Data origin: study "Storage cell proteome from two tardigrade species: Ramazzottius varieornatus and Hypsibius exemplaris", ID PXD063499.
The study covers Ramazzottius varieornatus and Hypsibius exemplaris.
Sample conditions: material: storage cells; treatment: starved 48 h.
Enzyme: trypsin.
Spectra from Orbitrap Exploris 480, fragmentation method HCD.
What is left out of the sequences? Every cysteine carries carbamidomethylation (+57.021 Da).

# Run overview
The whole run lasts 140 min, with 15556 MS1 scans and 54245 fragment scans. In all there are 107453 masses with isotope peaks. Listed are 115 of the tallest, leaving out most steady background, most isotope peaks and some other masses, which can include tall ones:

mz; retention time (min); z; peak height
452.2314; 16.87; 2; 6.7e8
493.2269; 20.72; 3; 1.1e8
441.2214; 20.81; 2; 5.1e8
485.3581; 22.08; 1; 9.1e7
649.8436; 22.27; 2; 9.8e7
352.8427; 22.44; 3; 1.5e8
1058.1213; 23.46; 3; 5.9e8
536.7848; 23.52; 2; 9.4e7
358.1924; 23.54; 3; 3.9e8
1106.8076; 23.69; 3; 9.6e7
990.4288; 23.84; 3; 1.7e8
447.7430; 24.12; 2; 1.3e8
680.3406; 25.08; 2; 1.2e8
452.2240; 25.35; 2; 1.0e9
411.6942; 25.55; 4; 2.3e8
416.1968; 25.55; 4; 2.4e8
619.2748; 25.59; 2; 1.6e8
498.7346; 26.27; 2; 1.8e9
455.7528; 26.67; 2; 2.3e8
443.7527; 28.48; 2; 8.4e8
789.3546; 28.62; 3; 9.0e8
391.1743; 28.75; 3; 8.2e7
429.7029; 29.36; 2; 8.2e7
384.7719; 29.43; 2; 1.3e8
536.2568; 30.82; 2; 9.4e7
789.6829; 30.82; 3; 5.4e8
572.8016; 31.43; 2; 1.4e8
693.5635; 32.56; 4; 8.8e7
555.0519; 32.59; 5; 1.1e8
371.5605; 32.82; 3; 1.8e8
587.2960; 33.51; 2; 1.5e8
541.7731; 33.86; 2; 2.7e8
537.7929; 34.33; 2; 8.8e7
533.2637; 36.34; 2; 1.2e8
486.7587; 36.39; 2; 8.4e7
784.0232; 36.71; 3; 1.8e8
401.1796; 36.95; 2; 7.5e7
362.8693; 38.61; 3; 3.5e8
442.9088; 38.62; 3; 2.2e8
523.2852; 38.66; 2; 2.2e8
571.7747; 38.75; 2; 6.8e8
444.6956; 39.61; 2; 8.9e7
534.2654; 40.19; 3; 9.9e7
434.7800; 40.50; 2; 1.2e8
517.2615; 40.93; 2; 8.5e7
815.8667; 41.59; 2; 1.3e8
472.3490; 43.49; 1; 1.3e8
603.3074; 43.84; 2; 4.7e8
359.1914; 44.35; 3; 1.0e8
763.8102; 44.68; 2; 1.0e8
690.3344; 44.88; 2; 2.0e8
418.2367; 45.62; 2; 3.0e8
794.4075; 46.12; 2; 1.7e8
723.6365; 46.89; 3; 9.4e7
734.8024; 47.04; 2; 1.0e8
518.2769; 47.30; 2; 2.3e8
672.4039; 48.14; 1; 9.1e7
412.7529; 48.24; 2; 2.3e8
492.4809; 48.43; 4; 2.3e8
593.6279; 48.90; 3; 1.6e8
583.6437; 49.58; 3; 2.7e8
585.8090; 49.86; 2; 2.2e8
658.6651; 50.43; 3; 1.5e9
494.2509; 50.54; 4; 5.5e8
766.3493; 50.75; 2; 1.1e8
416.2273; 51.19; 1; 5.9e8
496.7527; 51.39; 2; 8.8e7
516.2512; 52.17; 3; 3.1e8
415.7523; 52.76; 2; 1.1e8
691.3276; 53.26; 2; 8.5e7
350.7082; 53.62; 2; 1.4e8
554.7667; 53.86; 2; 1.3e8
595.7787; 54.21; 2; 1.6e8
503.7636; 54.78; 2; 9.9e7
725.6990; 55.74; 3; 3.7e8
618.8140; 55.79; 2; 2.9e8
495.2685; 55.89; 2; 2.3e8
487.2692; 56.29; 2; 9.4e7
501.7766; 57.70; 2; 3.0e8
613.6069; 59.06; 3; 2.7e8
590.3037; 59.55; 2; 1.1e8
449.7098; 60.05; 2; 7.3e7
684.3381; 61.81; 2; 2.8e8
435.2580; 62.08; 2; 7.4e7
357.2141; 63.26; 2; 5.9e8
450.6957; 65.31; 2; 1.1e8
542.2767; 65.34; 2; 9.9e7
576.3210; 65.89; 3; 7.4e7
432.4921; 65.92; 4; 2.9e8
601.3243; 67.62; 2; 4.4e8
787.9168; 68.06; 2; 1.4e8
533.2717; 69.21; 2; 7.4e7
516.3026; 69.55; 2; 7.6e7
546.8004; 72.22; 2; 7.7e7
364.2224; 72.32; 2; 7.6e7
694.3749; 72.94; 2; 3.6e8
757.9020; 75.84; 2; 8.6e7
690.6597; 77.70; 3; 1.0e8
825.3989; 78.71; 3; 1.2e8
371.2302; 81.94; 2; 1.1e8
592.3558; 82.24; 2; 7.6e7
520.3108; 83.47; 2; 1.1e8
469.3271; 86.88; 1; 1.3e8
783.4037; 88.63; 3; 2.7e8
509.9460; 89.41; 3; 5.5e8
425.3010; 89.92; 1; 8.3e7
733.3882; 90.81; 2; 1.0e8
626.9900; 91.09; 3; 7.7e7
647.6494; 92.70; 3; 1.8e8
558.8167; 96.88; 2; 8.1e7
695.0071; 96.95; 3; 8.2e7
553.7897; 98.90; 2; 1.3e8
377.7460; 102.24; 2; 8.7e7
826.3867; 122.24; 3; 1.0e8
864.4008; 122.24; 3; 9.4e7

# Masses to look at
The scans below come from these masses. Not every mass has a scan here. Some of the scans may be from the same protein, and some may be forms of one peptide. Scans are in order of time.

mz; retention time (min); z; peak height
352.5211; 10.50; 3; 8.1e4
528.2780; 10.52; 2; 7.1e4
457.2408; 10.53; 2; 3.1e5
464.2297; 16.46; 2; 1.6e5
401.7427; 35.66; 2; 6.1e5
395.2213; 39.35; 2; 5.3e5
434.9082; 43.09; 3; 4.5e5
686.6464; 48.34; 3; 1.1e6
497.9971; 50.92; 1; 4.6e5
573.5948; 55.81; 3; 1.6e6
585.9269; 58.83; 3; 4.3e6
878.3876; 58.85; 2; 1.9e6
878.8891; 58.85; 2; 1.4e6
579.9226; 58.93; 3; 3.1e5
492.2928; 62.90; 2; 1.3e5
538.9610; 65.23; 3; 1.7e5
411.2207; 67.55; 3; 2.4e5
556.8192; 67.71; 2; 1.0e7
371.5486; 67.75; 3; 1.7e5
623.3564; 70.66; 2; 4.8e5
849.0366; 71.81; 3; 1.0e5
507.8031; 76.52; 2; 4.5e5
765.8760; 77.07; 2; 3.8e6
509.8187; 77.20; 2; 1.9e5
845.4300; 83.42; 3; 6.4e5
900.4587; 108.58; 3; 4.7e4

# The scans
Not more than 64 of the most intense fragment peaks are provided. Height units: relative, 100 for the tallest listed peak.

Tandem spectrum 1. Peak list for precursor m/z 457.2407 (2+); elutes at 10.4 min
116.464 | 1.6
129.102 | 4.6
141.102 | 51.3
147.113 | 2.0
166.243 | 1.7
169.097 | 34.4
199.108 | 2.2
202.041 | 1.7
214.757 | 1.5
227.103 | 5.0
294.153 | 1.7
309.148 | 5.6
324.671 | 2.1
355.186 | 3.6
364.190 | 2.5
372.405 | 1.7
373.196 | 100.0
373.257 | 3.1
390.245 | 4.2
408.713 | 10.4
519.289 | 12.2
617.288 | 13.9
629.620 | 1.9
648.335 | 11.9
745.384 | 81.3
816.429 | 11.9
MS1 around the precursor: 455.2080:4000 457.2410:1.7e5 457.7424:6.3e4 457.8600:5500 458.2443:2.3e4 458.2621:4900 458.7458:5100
Top hit: PAPEESRK
Conf.: secure, 99%
Close rivals: none
Protein: Uncharacterized protein (RvY_02632-1, A0A1D1USG4)
Explained peaks: 129.102 [y1-H2O], 141.102 [a2], 147.113 [y1], 169.097 [b2], 199.108 [internal PE-CO], 227.103 [internal PE], 324.671 [y5(2+)], 364.190 [y6-H2O(2+)], 373.196 [y6(2+)], 390.245 [y3], 408.713 [y7(2+)], 519.289 [y4], 648.335 [y5], 745.384 [y6], 816.429 [y7]

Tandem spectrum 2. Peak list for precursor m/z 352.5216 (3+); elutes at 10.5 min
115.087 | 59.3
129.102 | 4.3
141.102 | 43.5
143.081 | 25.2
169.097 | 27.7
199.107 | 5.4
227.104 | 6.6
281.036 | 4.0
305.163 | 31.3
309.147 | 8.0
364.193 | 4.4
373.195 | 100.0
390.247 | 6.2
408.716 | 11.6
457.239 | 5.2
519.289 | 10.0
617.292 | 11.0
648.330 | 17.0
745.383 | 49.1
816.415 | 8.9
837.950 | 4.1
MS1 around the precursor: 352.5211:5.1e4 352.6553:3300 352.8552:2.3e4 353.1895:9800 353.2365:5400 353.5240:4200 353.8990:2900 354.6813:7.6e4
Compared with scan 1, this peptide measures about 142.08 Da heavier. The two peak together, so the shorter may have broken off the longer in the ion source. Shared peaks include that scan's y3, y4, y5, y6, y6(2+), y7 and y7(2+).
Top hit: AAPAPEESRK
Conf.: secure, 99%
Close rivals: none
Protein: Uncharacterized protein (RvY_02632-1, A0A1D1USG4)
Explained peaks: 115.087 [a2], 129.102 [y1-H2O], 141.102 [internal AP-CO], 143.081 [b2], 169.097 [internal AP], 199.107 [internal PE-CO], 227.104 [internal PE], 305.163 [y8(3+)], 364.193 [y6-H2O(2+)], 373.195 [y6(2+)], 390.247 [y3], 408.716 [y7(2+)], 457.239 [y8(2+)], 519.289 [y4], 648.330 [y5], 745.383 [y6], 816.415 [y7]

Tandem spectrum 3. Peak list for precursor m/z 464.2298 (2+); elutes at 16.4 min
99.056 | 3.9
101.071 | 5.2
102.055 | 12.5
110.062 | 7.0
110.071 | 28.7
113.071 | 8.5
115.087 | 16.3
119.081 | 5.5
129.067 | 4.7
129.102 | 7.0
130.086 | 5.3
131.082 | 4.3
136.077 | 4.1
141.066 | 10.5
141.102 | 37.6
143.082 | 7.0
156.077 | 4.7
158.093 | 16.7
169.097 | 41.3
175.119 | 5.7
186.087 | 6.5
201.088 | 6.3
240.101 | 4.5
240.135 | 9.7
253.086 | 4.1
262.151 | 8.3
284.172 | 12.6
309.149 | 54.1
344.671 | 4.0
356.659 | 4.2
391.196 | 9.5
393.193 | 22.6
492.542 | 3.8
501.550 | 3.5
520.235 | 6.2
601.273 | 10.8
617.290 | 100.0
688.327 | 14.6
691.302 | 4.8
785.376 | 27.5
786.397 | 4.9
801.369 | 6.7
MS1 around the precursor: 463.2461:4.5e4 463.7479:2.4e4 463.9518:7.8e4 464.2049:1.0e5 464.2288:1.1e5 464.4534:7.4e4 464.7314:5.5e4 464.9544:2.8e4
Against scan 2, this peptide measures about 128.10 Da lighter. Shared peaks include scan 2's b2. Shifted by that mass, divided by the ion's charge: that scan's y3 to 262.151 (y2 here), y4 to 391.196 (y3 here), y5 to 520.235 (y4 here), y6 to 617.290 (y5 here), y6(2+) to 309.149 (y5(2+) here).
Top hit: AAPAPEESR
Conf.: secure, 99%
Close rivals: none
Protein: Uncharacterized protein (RvY_02632-1, A0A1D1USG4)
Explained peaks: 102.055 [immonium E], 115.087 [a2], 141.102 [internal AP-CO], 143.082 [b2], 158.093 [y1-NH3], 169.097 [internal AP], 175.119 [y1], 240.135 [b3], 262.151 [y2], 309.149 [y5(2+)], 344.671 [y6(2+)], 391.196 [y3], 393.193 [y7(2+)], 520.235 [y4], 617.290 [y5], 688.327 [y6], 785.376 [y7]

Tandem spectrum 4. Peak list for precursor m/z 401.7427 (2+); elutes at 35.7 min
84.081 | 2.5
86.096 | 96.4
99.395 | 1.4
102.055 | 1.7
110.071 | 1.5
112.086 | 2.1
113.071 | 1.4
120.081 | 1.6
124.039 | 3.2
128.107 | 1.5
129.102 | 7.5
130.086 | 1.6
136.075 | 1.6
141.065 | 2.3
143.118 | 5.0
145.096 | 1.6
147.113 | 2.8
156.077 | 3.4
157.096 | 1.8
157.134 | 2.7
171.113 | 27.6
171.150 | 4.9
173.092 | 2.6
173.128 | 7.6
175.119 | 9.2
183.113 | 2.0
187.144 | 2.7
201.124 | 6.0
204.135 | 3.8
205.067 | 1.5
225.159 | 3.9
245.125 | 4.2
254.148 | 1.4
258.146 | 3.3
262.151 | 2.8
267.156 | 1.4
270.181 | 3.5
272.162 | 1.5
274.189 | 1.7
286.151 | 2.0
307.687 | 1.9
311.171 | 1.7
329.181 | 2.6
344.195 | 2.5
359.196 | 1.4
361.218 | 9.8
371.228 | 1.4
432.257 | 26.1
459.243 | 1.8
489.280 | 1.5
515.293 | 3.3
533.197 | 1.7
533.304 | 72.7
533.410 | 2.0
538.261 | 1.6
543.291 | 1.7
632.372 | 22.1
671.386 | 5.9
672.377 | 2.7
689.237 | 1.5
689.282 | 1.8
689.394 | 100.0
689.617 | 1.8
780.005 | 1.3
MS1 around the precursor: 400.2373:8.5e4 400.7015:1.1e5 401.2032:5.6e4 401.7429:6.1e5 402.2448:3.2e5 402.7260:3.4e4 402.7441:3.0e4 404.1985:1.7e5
Top hit: IGVTAVSR
Conf.: secure, 99%
Close rivals: none
Protein: carbonyl reductase (NADPH) (RvY_08708-1, A0A1D1V6T3)
Explained peaks: 86.096 [immonium L/I], 112.086 [immonium R-NH3], 129.102 [internal GV-CO], 143.118 [a2], 145.096 [internal TA-CO], 157.096 [internal GV], 171.113 [b2], 173.092 [internal TA], 173.128 [internal VT-CO], 175.119 [y1], 183.113 [internal VT-H2O], 201.124 [internal VT], 245.125 [y2-NH3], 254.148 [internal VTA-H2O], 258.146 [internal GVT], 262.151 [y2], 267.156 [y5(2+)], 270.181 [b3], 272.162 [internal VTA], 307.687 [y6-H2O(2+)], 329.181 [internal GVTA], 344.195 [y3-NH3], 361.218 [y3], 371.228 [b4], 432.257 [y4], 515.293 [y5-H2O], 533.304 [y5], 632.372 [y6], 671.386 [y7-H2O], 689.394 [y7]

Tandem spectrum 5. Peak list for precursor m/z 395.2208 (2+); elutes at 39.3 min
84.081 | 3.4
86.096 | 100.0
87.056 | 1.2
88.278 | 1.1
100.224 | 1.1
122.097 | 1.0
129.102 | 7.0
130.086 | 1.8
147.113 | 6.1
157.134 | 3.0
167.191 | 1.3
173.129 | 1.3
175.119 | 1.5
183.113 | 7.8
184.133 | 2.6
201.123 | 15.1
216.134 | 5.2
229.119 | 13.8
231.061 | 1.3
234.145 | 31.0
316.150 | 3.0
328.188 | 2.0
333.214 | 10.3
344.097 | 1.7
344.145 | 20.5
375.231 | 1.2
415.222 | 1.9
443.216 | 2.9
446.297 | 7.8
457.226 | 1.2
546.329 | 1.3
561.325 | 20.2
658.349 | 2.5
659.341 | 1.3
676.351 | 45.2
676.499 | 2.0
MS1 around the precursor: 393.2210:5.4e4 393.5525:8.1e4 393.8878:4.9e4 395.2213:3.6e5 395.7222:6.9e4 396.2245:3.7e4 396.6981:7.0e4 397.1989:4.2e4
Top hit: IDDLVSK
Conf.: uncertain, 50%
Close rivals: LDDLVSK - uncertain, 50%
Leucine and isoleucine cannot be told apart here.
Explained peaks (top candidate): 84.081 [immonium K-NH3], 86.096 [immonium L/I], 129.102 [y1-H2O], 130.086 [y1-NH3], 147.113 [y1], 201.123 [a2], 216.134 [y2-H2O], 229.119 [b2], 231.061 [internal DD], 234.145 [y2], 316.150 [a3], 328.188 [internal DLV], 333.214 [y3], 344.145 [b3], 415.222 [internal DLVS], 443.216 [internal DDLV], 446.297 [y4], 457.226 [b4], 561.325 [y5], 676.351 [y6]

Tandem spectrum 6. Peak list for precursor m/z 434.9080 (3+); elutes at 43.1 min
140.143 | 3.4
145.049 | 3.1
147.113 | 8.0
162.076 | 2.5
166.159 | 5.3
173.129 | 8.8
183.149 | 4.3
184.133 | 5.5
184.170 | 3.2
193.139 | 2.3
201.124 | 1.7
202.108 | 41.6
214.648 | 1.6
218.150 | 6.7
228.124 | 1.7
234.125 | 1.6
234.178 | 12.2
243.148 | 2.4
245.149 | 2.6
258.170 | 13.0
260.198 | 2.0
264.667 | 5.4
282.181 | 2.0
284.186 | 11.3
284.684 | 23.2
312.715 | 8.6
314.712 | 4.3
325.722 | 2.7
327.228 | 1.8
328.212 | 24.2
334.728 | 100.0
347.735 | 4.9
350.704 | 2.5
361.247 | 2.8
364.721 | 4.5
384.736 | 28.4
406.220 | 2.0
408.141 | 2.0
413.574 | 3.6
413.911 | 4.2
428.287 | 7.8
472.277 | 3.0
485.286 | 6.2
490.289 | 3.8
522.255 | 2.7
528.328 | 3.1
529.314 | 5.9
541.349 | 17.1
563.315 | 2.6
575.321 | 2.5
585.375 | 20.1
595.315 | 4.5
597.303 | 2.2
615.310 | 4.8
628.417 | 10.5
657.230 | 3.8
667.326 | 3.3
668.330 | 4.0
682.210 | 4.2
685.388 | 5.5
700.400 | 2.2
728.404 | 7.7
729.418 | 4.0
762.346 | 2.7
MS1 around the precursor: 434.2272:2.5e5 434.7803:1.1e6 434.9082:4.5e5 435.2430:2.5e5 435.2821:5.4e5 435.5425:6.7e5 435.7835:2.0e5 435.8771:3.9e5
Top hit: IDRETLM[+15.9949]PIAK
Conf.: probable, 90%
Close rivals: none
Protein: UTP--glucose-1-phosphate uridylyltransferase (RvY_10163-1, A0A1D1VBW1)
Explained peaks: 147.113 [y1], 201.124 [a2], 214.648 [y4(2+)], 218.150 [y2], 413.574 [prec-CH4SO(3+)], 413.911 [prec-CH4SO(3+) isotope], 428.287 [y4], 563.315 [y10-CH4SO(2+)], 575.321 [y5], 595.315 [y10(2+)], 597.303 [b5-H2O], 615.310 [b5]

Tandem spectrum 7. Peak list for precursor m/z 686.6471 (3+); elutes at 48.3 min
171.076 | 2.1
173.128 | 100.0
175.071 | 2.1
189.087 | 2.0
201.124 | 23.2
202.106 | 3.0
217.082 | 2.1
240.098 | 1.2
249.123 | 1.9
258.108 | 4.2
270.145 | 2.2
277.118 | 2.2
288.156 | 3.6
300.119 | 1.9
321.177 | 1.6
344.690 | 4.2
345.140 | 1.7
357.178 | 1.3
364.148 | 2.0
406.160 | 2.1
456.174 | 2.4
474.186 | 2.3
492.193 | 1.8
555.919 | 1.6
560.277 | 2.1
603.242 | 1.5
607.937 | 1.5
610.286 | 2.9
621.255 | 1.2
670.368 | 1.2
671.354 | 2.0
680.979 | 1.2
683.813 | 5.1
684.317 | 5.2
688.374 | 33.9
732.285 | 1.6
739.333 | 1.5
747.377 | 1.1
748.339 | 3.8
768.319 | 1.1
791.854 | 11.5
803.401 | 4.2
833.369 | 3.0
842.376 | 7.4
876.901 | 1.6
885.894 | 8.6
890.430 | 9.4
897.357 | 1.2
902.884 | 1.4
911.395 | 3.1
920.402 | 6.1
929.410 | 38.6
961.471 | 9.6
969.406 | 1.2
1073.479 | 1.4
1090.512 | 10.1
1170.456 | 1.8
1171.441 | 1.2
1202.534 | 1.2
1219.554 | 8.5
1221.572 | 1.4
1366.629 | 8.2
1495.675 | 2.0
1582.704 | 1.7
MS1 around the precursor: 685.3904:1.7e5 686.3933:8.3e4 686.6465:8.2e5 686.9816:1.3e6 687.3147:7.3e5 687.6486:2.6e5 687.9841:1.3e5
Top hit: SLSSTSEFEEASDPNRSSK
Conf.: secure, 99%
Close rivals: none
Protein: Uncharacterized protein (RvY_02632-1, A0A1D1USG4)
Explained peaks: 171.076 [internal ST-H2O], 173.128 [a2], 175.071 [internal SS], 189.087 [internal ST], 201.124 [b2], 217.082 [internal SE], 249.123 [internal EF-CO], 270.145 [b3-H2O], 277.118 [internal EF], 288.156 [b3], 300.119 [internal SDP], 321.177 [y3], 344.690 [y6(2+)], 357.178 [b4-H2O], 364.148 [internal SEF], 406.160 [internal EFE], 610.286 [y11(2+)], 670.368 [y6-H2O], 671.354 [y6-NH3], 680.979 [prec-NH3(3+)], 683.813 [y12(2+)], 684.317 [y12(2+) isotope], 688.374 [y6], 739.333 [y13-H2O(2+)], 748.339 [y13(2+)], 791.854 [y14(2+)], 803.401 [y7], 833.369 [y15-H2O(2+)], 842.376 [y15(2+)], 885.894 [y16(2+)], 890.430 [y8], 920.402 [y17-H2O(2+)], 929.410 [y17(2+)], 961.471 [y9], 1073.479 [y10-NH3], 1090.512 [y10], 1202.534 [y11-NH3], 1219.554 [y11], 1366.629 [y12], 1495.675 [y13], 1582.704 [y14]

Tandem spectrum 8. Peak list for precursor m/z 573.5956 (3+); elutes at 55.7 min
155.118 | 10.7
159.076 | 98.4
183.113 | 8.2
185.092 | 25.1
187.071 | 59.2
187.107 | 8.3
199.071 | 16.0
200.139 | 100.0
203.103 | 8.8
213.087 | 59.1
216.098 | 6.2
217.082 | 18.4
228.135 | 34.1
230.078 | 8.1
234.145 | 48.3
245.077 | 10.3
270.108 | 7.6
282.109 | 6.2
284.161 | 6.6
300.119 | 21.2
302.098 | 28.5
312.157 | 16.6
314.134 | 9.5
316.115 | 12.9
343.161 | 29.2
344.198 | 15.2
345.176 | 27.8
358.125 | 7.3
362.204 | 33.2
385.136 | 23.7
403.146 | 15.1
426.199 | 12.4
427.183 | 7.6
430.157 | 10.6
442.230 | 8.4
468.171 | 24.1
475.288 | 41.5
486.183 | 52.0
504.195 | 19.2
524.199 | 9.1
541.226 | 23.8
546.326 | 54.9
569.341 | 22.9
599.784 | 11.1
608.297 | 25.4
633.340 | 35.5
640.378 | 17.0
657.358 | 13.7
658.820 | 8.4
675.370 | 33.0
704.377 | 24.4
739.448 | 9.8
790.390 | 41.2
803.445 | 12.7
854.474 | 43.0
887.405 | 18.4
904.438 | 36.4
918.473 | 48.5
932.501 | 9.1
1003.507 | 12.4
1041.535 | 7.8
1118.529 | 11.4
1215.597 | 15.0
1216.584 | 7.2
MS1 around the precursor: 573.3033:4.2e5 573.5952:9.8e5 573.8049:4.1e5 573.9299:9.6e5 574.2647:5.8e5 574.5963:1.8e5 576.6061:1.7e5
Top hit: DADTTPDVNDEALQSK
Conf.: secure, 99%
Close rivals: none
Protein: Uncharacterized protein (RvY_02632-1, A0A1D1USG4)
Explained peaks: 159.076 [a2], 185.092 [internal PD-CO], 187.071 [b2], 199.071 [internal DT-H2O], 203.103 [internal TT], 213.087 [internal PD], 216.098 [internal QS], 217.082 [internal DT], 230.078 [internal ND], 234.145 [y2], 245.077 [internal DE], 302.098 [b3], 312.157 [internal PDV], 314.134 [internal TPD], 316.115 [internal DEA], 345.176 [y3-NH3], 362.204 [y3], 385.136 [b4-H2O], 403.146 [b4], 426.199 [internal PDVN], 430.157 [internal NDEA], 442.230 [internal EALQ], 475.288 [y4], 486.183 [b5-H2O], 504.195 [b5], 541.226 [internal PDVND], 546.326 [y5], 599.784 [y11-NH3(2+)], 608.297 [y11(2+)], 657.358 [y6-H2O], 658.820 [y12(2+)], 675.370 [y6], 790.390 [y7], 887.405 [y8-NH3], 904.438 [y8], 1003.507 [y9], 1118.529 [y10], 1215.597 [y11]

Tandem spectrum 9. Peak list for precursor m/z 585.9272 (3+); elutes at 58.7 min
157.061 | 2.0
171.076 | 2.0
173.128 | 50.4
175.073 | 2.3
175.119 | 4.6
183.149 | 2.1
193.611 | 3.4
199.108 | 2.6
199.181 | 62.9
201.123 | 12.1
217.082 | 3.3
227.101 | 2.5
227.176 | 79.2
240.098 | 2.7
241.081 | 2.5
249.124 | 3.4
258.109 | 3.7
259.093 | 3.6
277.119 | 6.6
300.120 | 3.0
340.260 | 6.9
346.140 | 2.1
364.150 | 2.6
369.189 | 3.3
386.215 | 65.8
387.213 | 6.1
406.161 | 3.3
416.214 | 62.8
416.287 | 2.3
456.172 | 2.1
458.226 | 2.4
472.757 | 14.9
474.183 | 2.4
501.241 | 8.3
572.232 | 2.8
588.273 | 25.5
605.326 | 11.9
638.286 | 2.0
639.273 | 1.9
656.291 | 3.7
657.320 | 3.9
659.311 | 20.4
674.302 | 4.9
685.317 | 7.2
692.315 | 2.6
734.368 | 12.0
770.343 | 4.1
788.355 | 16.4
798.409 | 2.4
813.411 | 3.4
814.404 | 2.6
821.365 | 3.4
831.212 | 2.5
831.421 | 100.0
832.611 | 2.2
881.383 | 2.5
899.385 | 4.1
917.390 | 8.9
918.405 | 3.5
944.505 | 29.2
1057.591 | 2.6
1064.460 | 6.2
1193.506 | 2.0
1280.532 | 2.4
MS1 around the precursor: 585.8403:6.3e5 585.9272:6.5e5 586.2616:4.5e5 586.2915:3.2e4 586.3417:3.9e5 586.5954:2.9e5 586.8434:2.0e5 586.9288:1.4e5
Compared with scan 7, this peptide measures about 302.16 Da lighter. The peaks in common include scan 7's b2. Shifted by that mass, divided by the ion's charge: that scan's y6 to 386.215 (y3 here), y6(2+) to 193.611 (y3(2+) here), y7 to 501.241 (y4 here), y8 to 588.273 (y5 here), y9 to 659.311 (y6 here).
Top hit: SLSSTSEFEEASDPNR
Conf.: secure, 99%
Close rivals: none
Protein: Uncharacterized protein (RvY_02632-1, A0A1D1USG4)
Explained peaks: 173.128 [a2], 175.119 [y1], 193.611 [y3(2+)], 201.123 [b2], 300.120 [internal SDP], 346.140 [internal SEF-H2O], 364.150 [internal SEF], 369.189 [y3-NH3], 386.215 [y3], 406.161 [internal EFE], 458.226 [b5-H2O], 501.241 [y4], 588.273 [y5], 659.311 [y6], 674.302 [b7-H2O], 692.315 [b7], 770.343 [y7-H2O], 788.355 [y7], 821.365 [b8-H2O], 899.385 [y8-H2O], 917.390 [y8], 1064.460 [y9], 1193.506 [y10], 1280.532 [y11]

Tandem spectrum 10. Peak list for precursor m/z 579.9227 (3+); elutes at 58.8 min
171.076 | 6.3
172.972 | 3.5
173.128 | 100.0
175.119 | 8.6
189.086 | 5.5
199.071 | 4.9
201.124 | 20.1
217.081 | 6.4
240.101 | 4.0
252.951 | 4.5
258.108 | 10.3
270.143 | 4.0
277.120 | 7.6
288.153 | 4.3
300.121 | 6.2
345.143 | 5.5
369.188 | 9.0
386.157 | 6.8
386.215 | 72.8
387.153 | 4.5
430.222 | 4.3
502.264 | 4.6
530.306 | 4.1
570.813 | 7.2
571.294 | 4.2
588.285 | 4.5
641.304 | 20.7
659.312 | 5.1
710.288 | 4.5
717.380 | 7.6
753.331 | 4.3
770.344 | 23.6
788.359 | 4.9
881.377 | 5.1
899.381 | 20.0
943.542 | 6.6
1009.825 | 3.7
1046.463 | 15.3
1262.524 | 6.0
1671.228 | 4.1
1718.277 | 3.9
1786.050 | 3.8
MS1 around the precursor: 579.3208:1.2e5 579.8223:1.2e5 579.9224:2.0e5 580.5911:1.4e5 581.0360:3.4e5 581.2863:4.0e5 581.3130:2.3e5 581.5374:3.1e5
Relative to scan 9, the neutral mass is about 18.01 Da lighter. Recurring here: scan 9's b2, y1, y3, y6 and y7. Moved by the same mass: scan 9's y8 to 899.381, y9 to 1046.463, y11 to 1262.524.
Top hit: SLSSTSEFE[-18.0106]EASDPNR
Conf.: uncertain, 60%
Close rivals: SLSSTSEFEE[-18.0106]ASDPNR - outside chance, 25%; something else - outside chance, 15%
The site of the modification is ambiguous.
Protein: Uncharacterized protein (RvY_02632-1, A0A1D1USG4)
Explained peaks (top candidate): 171.076 [internal ST-H2O], 173.128 [a2], 175.119 [y1], 189.086 [internal ST], 199.071 [internal SE-H2O], 201.124 [b2], 217.081 [internal SE], 270.143 [b3-H2O], 277.120 [internal EF], 288.153 [b3], 300.121 [internal SDP], 369.188 [y3-NH3], 386.215 [y3], 641.304 [y6-H2O], 659.312 [y6], 770.344 [y7-H2O], 788.359 [y7], 881.377 [y8-H2O], 899.381 [y8], 1046.463 [y9], 1262.524 [y11]

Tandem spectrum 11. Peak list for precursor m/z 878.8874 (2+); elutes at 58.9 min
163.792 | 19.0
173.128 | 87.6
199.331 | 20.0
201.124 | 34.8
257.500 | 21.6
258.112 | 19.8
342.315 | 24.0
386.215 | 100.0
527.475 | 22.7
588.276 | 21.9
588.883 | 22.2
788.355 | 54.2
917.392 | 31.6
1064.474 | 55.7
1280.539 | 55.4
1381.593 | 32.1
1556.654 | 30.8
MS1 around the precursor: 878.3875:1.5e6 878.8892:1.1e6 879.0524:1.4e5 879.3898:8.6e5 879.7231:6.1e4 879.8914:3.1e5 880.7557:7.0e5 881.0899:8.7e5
Top hit: SLSSTSEFEEASDPNR selected as M+1
Conf.: secure, 99%
Close rivals: none
Protein: Uncharacterized protein (RvY_02632-1, A0A1D1USG4)
Explained peaks: 173.128 [a2], 201.124 [b2], 386.215 [y3], 588.276 [y5], 788.355 [y7], 917.392 [y8], 1064.474 [y9], 1280.539 [y11], 1381.593 [y12]

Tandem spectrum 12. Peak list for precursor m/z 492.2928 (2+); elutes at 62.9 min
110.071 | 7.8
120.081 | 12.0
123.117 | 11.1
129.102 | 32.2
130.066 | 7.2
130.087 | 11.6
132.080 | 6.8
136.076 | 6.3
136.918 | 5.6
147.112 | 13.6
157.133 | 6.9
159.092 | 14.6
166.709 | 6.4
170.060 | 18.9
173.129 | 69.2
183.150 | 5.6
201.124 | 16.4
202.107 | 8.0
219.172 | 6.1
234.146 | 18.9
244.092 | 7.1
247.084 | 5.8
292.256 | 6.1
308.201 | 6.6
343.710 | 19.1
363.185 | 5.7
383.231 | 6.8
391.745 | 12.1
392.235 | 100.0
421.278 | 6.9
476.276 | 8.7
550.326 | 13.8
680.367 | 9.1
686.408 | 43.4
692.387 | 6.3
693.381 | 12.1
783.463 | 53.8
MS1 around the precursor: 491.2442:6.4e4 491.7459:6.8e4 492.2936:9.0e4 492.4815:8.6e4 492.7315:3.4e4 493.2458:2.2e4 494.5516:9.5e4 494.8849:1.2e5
Top hit: SLPPLIESK
Conf.: probable, 95%
Close rivals: none
Protein: Uncharacterized protein (RvY_08224-1, A0A1D1V516)
Explained peaks: 129.102 [y1-H2O], 130.087 [y1-NH3], 147.112 [y1], 173.129 [a2], 201.124 [b2], 234.146 [y2], 343.710 [y6(2+)], 363.185 [y3], 383.231 [y7-H2O(2+)], 392.235 [y7(2+)], 476.276 [y4], 550.326 [internal PPLIE], 686.408 [y6], 783.463 [y7]

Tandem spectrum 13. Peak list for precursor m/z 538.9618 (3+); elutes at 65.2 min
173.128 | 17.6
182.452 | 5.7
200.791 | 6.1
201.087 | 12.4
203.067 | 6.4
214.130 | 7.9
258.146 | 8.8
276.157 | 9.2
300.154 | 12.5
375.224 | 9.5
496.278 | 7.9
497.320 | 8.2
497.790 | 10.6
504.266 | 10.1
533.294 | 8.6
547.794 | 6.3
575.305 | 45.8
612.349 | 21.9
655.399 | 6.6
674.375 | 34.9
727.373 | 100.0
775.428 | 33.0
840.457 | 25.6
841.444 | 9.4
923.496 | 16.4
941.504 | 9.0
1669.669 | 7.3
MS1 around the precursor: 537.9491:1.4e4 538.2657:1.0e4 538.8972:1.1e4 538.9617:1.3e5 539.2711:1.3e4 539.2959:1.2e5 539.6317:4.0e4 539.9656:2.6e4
Top hit: GRLVADDLTVAEVEK
Conf.: secure, 99%
Close rivals: none
Protein: carbonyl reductase (NADPH) (RvY_08708-1, A0A1D1V6T3)
Explained peaks: 201.087 [internal AE], 214.130 [b2], 258.146 [y2-H2O], 276.157 [y2], 300.154 [internal VAE], 375.224 [y3], 497.320 [b5], 504.266 [y4], 533.294 [prec-NH3(3+)], 547.794 [b11-NH3(2+)], 575.305 [y5], 612.349 [b6], 674.375 [y6], 727.373 [b7], 775.428 [y7], 840.457 [b8], 923.496 [b9-H2O], 941.504 [b9]

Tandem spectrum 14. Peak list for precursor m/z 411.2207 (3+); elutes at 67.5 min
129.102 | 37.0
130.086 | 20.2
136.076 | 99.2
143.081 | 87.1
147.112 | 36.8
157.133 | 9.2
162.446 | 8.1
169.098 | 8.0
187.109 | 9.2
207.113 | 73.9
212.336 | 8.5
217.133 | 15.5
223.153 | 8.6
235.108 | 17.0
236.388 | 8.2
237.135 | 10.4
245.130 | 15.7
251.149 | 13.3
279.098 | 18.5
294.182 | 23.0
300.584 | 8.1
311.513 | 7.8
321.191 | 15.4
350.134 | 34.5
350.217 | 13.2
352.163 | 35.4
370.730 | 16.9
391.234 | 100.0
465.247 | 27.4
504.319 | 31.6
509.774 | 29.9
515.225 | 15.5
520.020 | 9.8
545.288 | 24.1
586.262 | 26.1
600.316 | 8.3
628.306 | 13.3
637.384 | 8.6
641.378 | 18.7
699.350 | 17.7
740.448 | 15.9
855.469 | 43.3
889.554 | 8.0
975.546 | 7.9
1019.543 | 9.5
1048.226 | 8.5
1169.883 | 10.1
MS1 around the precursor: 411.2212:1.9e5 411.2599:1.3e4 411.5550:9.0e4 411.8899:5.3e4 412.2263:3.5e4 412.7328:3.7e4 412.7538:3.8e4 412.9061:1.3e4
Top hit: AAAYDVHIPFK
Conf.: secure, 99%
Close rivals: none
Protein: Malectin domain-containing protein (RvY_04311-1, A0A1D1V190)
Explained peaks: 129.102 [y1-H2O], 130.086 [y1-NH3], 136.076 [immonium Y], 143.081 [b2], 147.112 [y1], 207.113 [internal AY-CO], 217.133 [internal PF-CO], 235.108 [internal AY], 237.135 [internal VH], 245.130 [internal PF], 251.149 [internal HI], 279.098 [internal YD], 294.182 [y2], 321.191 [y5(2+)], 350.134 [internal AYD], 350.217 [internal VHI], 352.163 [internal DVH], 370.730 [y6(2+)], 391.234 [y3], 465.247 [internal DVHI], 504.319 [y4], 509.774 [y8(2+)], 515.225 [internal YDVH], 545.288 [y9(2+)], 641.378 [y5], 740.448 [y6], 855.469 [y7]

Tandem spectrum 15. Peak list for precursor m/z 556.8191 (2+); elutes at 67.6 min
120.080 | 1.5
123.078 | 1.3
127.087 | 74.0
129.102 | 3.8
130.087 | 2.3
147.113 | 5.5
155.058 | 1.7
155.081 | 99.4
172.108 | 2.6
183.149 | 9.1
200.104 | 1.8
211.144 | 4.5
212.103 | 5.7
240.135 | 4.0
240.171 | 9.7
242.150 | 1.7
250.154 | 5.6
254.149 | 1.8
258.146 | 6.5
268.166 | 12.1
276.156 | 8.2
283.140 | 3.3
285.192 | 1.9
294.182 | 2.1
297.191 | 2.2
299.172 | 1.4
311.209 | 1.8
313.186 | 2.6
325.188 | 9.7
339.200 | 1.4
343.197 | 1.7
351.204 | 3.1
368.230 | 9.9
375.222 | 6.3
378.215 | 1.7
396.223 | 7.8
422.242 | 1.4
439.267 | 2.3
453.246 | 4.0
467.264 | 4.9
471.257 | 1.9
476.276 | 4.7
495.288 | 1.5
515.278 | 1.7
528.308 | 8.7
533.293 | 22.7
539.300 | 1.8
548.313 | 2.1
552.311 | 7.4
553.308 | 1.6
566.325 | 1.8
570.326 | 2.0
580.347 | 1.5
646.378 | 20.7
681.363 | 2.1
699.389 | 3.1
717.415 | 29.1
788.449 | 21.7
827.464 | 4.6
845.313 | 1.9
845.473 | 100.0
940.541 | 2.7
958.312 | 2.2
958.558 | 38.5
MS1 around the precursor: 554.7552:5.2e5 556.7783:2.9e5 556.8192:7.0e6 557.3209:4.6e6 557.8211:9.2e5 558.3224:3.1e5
Top hit: GPLGAALGTVEK
Conf.: secure, 99%
Close rivals: none
Protein: Uncharacterized protein (RvY_02632-1, A0A1D1USG4)
Explained peaks: 127.087 [a2], 129.102 [y1-H2O], 130.087 [y1-NH3], 147.113 [y1], 155.081 [b2], 183.149 [internal PL-CO], 200.104 [internal GAA], 211.144 [internal PL], 240.171 [a3], 242.150 [internal LGA], 250.154 [b3-H2O], 258.146 [y2-H2O], 268.166 [b3], 276.156 [y2], 297.191 [a4], 313.186 [internal LGAA], 325.188 [b4], 339.200 [internal PLGA], 343.197 [internal ALGT], 368.230 [a5], 375.222 [y3], 378.215 [b5-H2O], 396.223 [b5], 439.267 [a6], 467.264 [b6], 476.276 [y4], 515.278 [y5-H2O], 528.308 [y11(2+)], 533.293 [y5], 580.347 [b7], 646.378 [y6], 717.415 [y7], 788.449 [y8], 827.464 [y9-H2O], 845.473 [y9], 940.541 [y10-H2O], 958.558 [y10]

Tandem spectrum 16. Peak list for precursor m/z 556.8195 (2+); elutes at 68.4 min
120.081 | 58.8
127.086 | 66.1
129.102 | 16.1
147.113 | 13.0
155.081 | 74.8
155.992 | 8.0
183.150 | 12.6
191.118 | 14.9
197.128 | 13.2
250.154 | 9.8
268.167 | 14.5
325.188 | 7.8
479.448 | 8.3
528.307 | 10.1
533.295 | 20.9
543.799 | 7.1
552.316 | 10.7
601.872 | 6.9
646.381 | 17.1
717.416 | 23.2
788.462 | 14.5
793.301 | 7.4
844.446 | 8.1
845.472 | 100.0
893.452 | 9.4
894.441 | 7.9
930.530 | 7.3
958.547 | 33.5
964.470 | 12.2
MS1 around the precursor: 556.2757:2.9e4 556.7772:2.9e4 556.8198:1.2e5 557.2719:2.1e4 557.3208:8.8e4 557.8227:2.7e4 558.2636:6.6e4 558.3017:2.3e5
Same precursor as scan 15. Recurring here: that scan's y1, y5, y6, y7, y8, y9, y10 and y11(2+).
Top hit: GPLGAALGTVEK
Conf.: secure, 99%
Close rivals: none
Protein: Uncharacterized protein (RvY_02632-1, A0A1D1USG4)
Explained peaks: 127.086 [a2], 129.102 [y1-H2O], 147.113 [y1], 155.081 [b2], 250.154 [b3-H2O], 268.167 [b3], 325.188 [b4], 528.307 [y11(2+)], 533.295 [y5], 646.381 [y6], 717.416 [y7], 788.462 [y8], 845.472 [y9], 958.547 [y10]

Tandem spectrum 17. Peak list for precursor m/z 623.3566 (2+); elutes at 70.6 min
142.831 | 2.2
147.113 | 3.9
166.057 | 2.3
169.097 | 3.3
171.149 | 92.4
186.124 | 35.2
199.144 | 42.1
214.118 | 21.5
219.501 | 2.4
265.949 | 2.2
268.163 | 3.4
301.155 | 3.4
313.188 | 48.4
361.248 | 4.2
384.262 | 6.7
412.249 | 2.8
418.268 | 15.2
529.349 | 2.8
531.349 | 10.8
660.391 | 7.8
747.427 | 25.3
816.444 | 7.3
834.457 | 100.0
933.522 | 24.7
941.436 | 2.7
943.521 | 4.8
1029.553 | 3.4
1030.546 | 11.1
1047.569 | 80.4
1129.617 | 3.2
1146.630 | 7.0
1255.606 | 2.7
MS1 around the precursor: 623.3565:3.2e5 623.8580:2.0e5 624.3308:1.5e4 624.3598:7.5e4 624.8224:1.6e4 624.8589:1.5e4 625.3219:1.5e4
Top hit: VVNVSSELGTLK
Conf.: secure, 99%
Close rivals: none
Protein: carbonyl reductase (NADPH) (RvY_08708-1, A0A1D1V6T3)
Explained peaks: 147.113 [y1], 171.149 [a2], 186.124 [internal VN-CO], 199.144 [b2], 214.118 [internal VN], 313.188 [b3], 361.248 [y3], 384.262 [a4], 412.249 [b4], 418.268 [y4], 531.349 [y5], 660.391 [y6], 747.427 [y7], 816.444 [y8-H2O], 834.457 [y8], 933.522 [y9], 1029.553 [y10-H2O], 1030.546 [y10-NH3], 1047.569 [y10], 1129.617 [y11-NH3], 1146.630 [y11]

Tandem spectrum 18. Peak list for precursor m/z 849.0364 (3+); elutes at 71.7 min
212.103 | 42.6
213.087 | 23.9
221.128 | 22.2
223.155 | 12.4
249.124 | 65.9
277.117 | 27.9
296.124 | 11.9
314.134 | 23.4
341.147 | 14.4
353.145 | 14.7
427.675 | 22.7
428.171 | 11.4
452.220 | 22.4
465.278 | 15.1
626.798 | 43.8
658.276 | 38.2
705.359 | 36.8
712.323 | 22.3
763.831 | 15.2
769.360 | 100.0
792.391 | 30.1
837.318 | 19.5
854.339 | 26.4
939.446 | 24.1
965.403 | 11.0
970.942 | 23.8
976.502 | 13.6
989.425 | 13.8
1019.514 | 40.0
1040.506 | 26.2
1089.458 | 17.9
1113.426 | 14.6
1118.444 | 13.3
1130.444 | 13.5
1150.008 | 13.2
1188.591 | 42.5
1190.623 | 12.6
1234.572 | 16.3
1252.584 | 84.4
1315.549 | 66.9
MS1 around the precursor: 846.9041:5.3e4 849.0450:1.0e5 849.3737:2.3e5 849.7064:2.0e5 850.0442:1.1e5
Top hit: FEPNENNNNGYPDTGIGPYAM[+15.9949]SK
Conf.: probable, 90%
Close rivals: none
Protein: carbonyl reductase (NADPH) (RvY_08708-1, A0A1D1V6T3)
Explained peaks: 212.103 [internal PN], 213.087 [internal PD], 249.124 [a2], 277.117 [b2], 296.124 [internal PDT-H2O], 314.134 [internal PDT], 341.147 [internal EPN], 452.220 [y4], 626.798 [y12(2+)], 705.359 [y7-CH4SO], 712.323 [y6], 769.360 [y7], 939.446 [y9], 976.502 [y10-CH4SO], 1040.506 [y10], 1113.426 [b10-NH3], 1130.444 [b10], 1188.591 [y12-CH4SO], 1234.572 [y12-H2O], 1252.584 [y12]

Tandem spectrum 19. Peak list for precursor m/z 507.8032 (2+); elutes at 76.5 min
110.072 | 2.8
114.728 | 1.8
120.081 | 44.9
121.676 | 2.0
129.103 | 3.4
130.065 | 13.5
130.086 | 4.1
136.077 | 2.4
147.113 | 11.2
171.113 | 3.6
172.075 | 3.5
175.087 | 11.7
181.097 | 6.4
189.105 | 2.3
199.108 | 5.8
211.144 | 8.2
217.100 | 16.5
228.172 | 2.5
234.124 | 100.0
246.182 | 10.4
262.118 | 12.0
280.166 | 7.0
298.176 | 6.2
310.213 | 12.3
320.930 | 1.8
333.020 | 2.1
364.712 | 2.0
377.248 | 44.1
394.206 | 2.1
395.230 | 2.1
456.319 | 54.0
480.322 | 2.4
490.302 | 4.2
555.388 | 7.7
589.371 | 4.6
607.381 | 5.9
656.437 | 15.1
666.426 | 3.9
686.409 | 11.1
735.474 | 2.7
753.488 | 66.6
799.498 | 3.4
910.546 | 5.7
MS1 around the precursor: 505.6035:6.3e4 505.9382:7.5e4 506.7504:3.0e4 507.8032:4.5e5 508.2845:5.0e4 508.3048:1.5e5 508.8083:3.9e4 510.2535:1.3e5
Top hit: NFPTVPLVK
Conf.: secure, 98%
Close rivals: none
Protein: UTP--glucose-1-phosphate uridylyltransferase (RvY_10163-1, A0A1D1VBW1)
Explained peaks: 120.081 [immonium F], 129.103 [y1-H2O], 130.086 [y1-NH3], 147.113 [y1], 171.113 [internal PT-CO], 181.097 [internal PT-H2O], 199.108 [internal PT], 211.144 [internal PL], 228.172 [y2-H2O], 234.124 [a2], 246.182 [y2], 262.118 [b2], 280.166 [internal PTV-H2O], 298.176 [internal PTV], 310.213 [internal VPL], 377.248 [y7(2+)], 395.230 [internal PTVP], 456.319 [y4], 555.388 [y5], 607.381 [internal PTVPLV], 656.437 [y6], 735.474 [y7-H2O], 753.488 [y7]

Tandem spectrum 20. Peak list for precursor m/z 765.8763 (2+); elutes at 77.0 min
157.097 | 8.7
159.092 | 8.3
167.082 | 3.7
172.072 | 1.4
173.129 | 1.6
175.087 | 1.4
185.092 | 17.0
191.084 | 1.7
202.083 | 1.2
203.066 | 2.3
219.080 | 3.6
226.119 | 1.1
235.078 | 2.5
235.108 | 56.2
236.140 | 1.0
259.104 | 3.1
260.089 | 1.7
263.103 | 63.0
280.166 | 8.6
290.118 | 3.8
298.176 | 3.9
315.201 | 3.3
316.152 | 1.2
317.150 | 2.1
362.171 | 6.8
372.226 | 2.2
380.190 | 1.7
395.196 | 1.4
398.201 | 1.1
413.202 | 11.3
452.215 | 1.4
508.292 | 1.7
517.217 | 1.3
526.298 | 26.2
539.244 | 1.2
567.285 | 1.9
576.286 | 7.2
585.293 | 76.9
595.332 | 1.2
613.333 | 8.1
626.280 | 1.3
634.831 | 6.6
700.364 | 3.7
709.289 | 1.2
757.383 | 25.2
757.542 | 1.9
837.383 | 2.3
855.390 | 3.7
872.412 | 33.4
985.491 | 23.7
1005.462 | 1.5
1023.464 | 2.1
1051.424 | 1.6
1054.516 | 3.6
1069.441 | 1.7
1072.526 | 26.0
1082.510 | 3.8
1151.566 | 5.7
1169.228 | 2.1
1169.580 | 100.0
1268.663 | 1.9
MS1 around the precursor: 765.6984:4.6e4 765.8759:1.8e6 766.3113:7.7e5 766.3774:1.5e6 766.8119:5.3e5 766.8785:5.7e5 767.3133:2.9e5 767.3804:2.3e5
Top hit: DFVPSLDGSSPGGPAK
Conf.: secure, 99%
Close rivals: none
Protein: Uncharacterized protein (RvY_02632-1, A0A1D1USG4)
Explained peaks: 157.097 [internal PS-CO], 167.082 [internal PS-H2O], 185.092 [internal PS], 226.119 [internal GPA], 235.108 [a2], 260.089 [internal DGS], 263.103 [b2], 298.176 [y3-NH3], 315.201 [y3], 316.152 [internal SLD], 362.171 [b3], 372.226 [y4], 380.190 [internal PGGPA], 413.202 [internal PSLD], 526.298 [y6], 576.286 [y13-H2O(2+)], 585.293 [y13(2+)], 613.333 [y7], 634.831 [y14(2+)], 700.364 [y8], 757.383 [y9], 855.390 [y10-NH3], 872.412 [y10], 985.491 [y11], 1005.462 [b10], 1054.516 [y12-H2O], 1072.526 [y12], 1151.566 [y13-H2O], 1169.580 [y13], 1268.663 [y14]

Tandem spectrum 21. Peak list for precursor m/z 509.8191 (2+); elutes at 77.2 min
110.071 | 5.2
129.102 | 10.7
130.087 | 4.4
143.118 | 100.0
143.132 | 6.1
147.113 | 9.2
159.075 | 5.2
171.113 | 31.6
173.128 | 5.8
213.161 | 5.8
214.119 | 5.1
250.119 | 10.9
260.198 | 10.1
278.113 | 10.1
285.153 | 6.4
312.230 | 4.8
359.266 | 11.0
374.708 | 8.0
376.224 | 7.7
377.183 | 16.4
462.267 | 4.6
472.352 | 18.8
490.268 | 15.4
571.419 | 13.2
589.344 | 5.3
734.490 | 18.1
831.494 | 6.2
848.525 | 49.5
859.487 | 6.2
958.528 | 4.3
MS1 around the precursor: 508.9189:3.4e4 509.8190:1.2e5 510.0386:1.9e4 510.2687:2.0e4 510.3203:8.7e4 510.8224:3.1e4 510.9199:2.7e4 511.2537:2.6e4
Top hit: AVNYVLVLK
Conf.: secure, 99%
Close rivals: none
Protein: Malectin domain-containing protein (RvY_04311-1, A0A1D1V190)
Explained peaks: 129.102 [y1-H2O], 130.087 [y1-NH3], 143.118 [a2], 147.113 [y1], 171.113 [b2], 213.161 [internal VL], 214.119 [internal VN], 250.119 [internal NY-CO], 260.198 [y2], 278.113 [internal NY], 285.153 [b3], 312.230 [internal VLV], 359.266 [y3], 376.224 [internal YVL], 377.183 [internal VNY], 472.352 [y4], 490.268 [internal NYVL], 571.419 [y5], 734.490 [y6], 831.494 [y7-NH3], 848.525 [y7]

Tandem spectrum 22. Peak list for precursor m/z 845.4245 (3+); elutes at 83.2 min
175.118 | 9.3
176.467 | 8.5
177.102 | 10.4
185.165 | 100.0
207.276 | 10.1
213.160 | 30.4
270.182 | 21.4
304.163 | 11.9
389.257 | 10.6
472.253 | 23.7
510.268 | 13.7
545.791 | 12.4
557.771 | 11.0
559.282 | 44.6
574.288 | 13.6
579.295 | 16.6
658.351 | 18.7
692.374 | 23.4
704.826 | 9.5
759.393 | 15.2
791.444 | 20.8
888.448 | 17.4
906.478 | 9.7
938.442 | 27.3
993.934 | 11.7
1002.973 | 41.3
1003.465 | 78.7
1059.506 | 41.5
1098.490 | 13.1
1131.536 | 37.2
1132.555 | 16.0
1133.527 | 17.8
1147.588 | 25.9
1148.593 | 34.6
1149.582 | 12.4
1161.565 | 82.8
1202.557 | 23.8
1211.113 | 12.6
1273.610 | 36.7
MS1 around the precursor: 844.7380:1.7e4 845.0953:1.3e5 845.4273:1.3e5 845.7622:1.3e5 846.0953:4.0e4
Top hit: HGGLDVLVNNAGIAAQDETVSPAER selected as M+1
Conf.: secure, 99%
Close rivals: none
Protein: carbonyl reductase (NADPH) (RvY_08708-1, A0A1D1V6T3)
Explained peaks: 175.118 [y1], 185.165 [internal VL-CO], 213.160 [internal VL], 304.163 [y2], 472.253 [y4], 510.268 [b10(2+)], 545.791 [b11(2+)], 559.282 [y5], 574.288 [b12(2+)], 579.295 [b6], 658.351 [y6], 692.374 [b7], 759.393 [y7], 791.444 [b8], 888.448 [y8], 1003.465 [y9], 1131.536 [y10], 1147.588 [b12], 1148.593 [b12 isotope], 1161.565 [y23-NH3(2+)], 1202.557 [y11], 1273.610 [y12]

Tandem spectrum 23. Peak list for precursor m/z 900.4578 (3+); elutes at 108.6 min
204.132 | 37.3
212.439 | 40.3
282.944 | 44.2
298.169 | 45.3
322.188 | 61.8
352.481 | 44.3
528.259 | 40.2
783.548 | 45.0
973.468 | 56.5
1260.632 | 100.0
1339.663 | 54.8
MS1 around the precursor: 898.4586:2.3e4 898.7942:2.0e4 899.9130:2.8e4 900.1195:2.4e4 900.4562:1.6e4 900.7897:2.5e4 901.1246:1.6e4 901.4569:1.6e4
Top hit: ALHPSDYLSAVGAGVSTVIDM[+15.9949]ASVHGK selected as M+1
Conf.: uncertain, 60%
Close rivals: something else - uncertain, 40%
Protein: Uncharacterized protein (RvY_02632-1, A0A1D1USG4), if the peptide is right
Explained peaks: 204.132 [y2], 322.188 [b3], 528.259 [b10(2+)], 973.468 [y9], 1260.632 [y12], 1339.663 [b14]

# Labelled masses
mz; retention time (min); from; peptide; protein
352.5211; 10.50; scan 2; AAPAPEESRK; Uncharacterized protein (A0A1D1USG4)
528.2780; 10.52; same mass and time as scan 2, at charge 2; AAPAPEESRK; Uncharacterized protein (A0A1D1USG4)
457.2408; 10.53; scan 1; PAPEESRK; Uncharacterized protein (A0A1D1USG4)
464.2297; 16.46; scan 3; AAPAPEESR; Uncharacterized protein (A0A1D1USG4)
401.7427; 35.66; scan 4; IGVTAVSR; carbonyl reductase (NADPH) (A0A1D1V6T3)
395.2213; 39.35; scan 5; IDDLVSK (I or L uncertain); -
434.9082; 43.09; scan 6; IDRETLM[+15.9949]PIAK; UTP--glucose-1-phosphate uridylyltransferase (A0A1D1VBW1)
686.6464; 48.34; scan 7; SLSSTSEFEEASDPNRSSK; Uncharacterized protein (A0A1D1USG4)
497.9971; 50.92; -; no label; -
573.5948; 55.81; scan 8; DADTTPDVNDEALQSK; Uncharacterized protein (A0A1D1USG4)
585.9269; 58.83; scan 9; SLSSTSEFEEASDPNR; Uncharacterized protein (A0A1D1USG4)
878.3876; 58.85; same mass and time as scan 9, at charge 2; SLSSTSEFEEASDPNR; Uncharacterized protein (A0A1D1USG4)
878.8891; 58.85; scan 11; SLSSTSEFEEASDPNR selected as M+1; Uncharacterized protein (A0A1D1USG4)
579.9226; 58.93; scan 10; SLSSTSEFE[-18.0106]EASDPNR (site uncertain); Uncharacterized protein (A0A1D1USG4)
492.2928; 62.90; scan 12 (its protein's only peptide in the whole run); SLPPLIESK; Uncharacterized protein (A0A1D1V516) (rests on one peptide)
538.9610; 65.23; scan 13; GRLVADDLTVAEVEK; carbonyl reductase (NADPH) (A0A1D1V6T3)
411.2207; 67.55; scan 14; AAAYDVHIPFK; Malectin domain-containing protein (A0A1D1V190)
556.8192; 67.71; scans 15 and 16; GPLGAALGTVEK; Uncharacterized protein (A0A1D1USG4)
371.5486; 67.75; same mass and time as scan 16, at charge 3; GPLGAALGTVEK; Uncharacterized protein (A0A1D1USG4)
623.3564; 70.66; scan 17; VVNVSSELGTLK; carbonyl reductase (NADPH) (A0A1D1V6T3)
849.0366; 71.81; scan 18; FEPNENNNNGYPDTGIGPYAM[+15.9949]SK; carbonyl reductase (NADPH) (A0A1D1V6T3)
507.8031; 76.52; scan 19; NFPTVPLVK; UTP--glucose-1-phosphate uridylyltransferase (A0A1D1VBW1)
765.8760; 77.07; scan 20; DFVPSLDGSSPGGPAK; Uncharacterized protein (A0A1D1USG4)
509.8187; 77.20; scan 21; AVNYVLVLK; Malectin domain-containing protein (A0A1D1V190)
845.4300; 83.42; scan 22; HGGLDVLVNNAGIAAQDETVSPAER selected as M+1; carbonyl reductase (NADPH) (A0A1D1V6T3)
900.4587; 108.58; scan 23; ALHPSDYLSAVGAGVSTVIDM[+15.9949]ASVHGK selected as M+1 (uncertain); Uncharacterized protein (A0A1D1USG4), if the peptide is right

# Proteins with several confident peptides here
- Scans 1, 2, 3, 7, 8, 9, 10, 11, 15, 16 and 20: 8 peptides of Uncharacterized protein (RvY_02632-1, A0A1D1USG4). These scans cover residues 37-52, 82-100 and 203-240 of its 484 residues. Scan 23 may belong here too.
- Scans 4, 13, 17, 18 and 22: 5 peptides of carbonyl reductase (NADPH) (RvY_08708-1, A0A1D1V6T3). These scans cover residues 85-109, 147-158, 167-181 and 189-219 of its 322 residues.
- Scans 6 and 19: 2 peptides of UTP--glucose-1-phosphate uridylyltransferase (RvY_10163-1, A0A1D1VBW1). These scans cover residues 206-216 and 430-438 of its 516 residues.
- Scans 14 and 21: 2 peptides of Malectin domain-containing protein (RvY_04311-1, A0A1D1V190). These scans cover residues 125-133 and 171-181 of its 309 residues.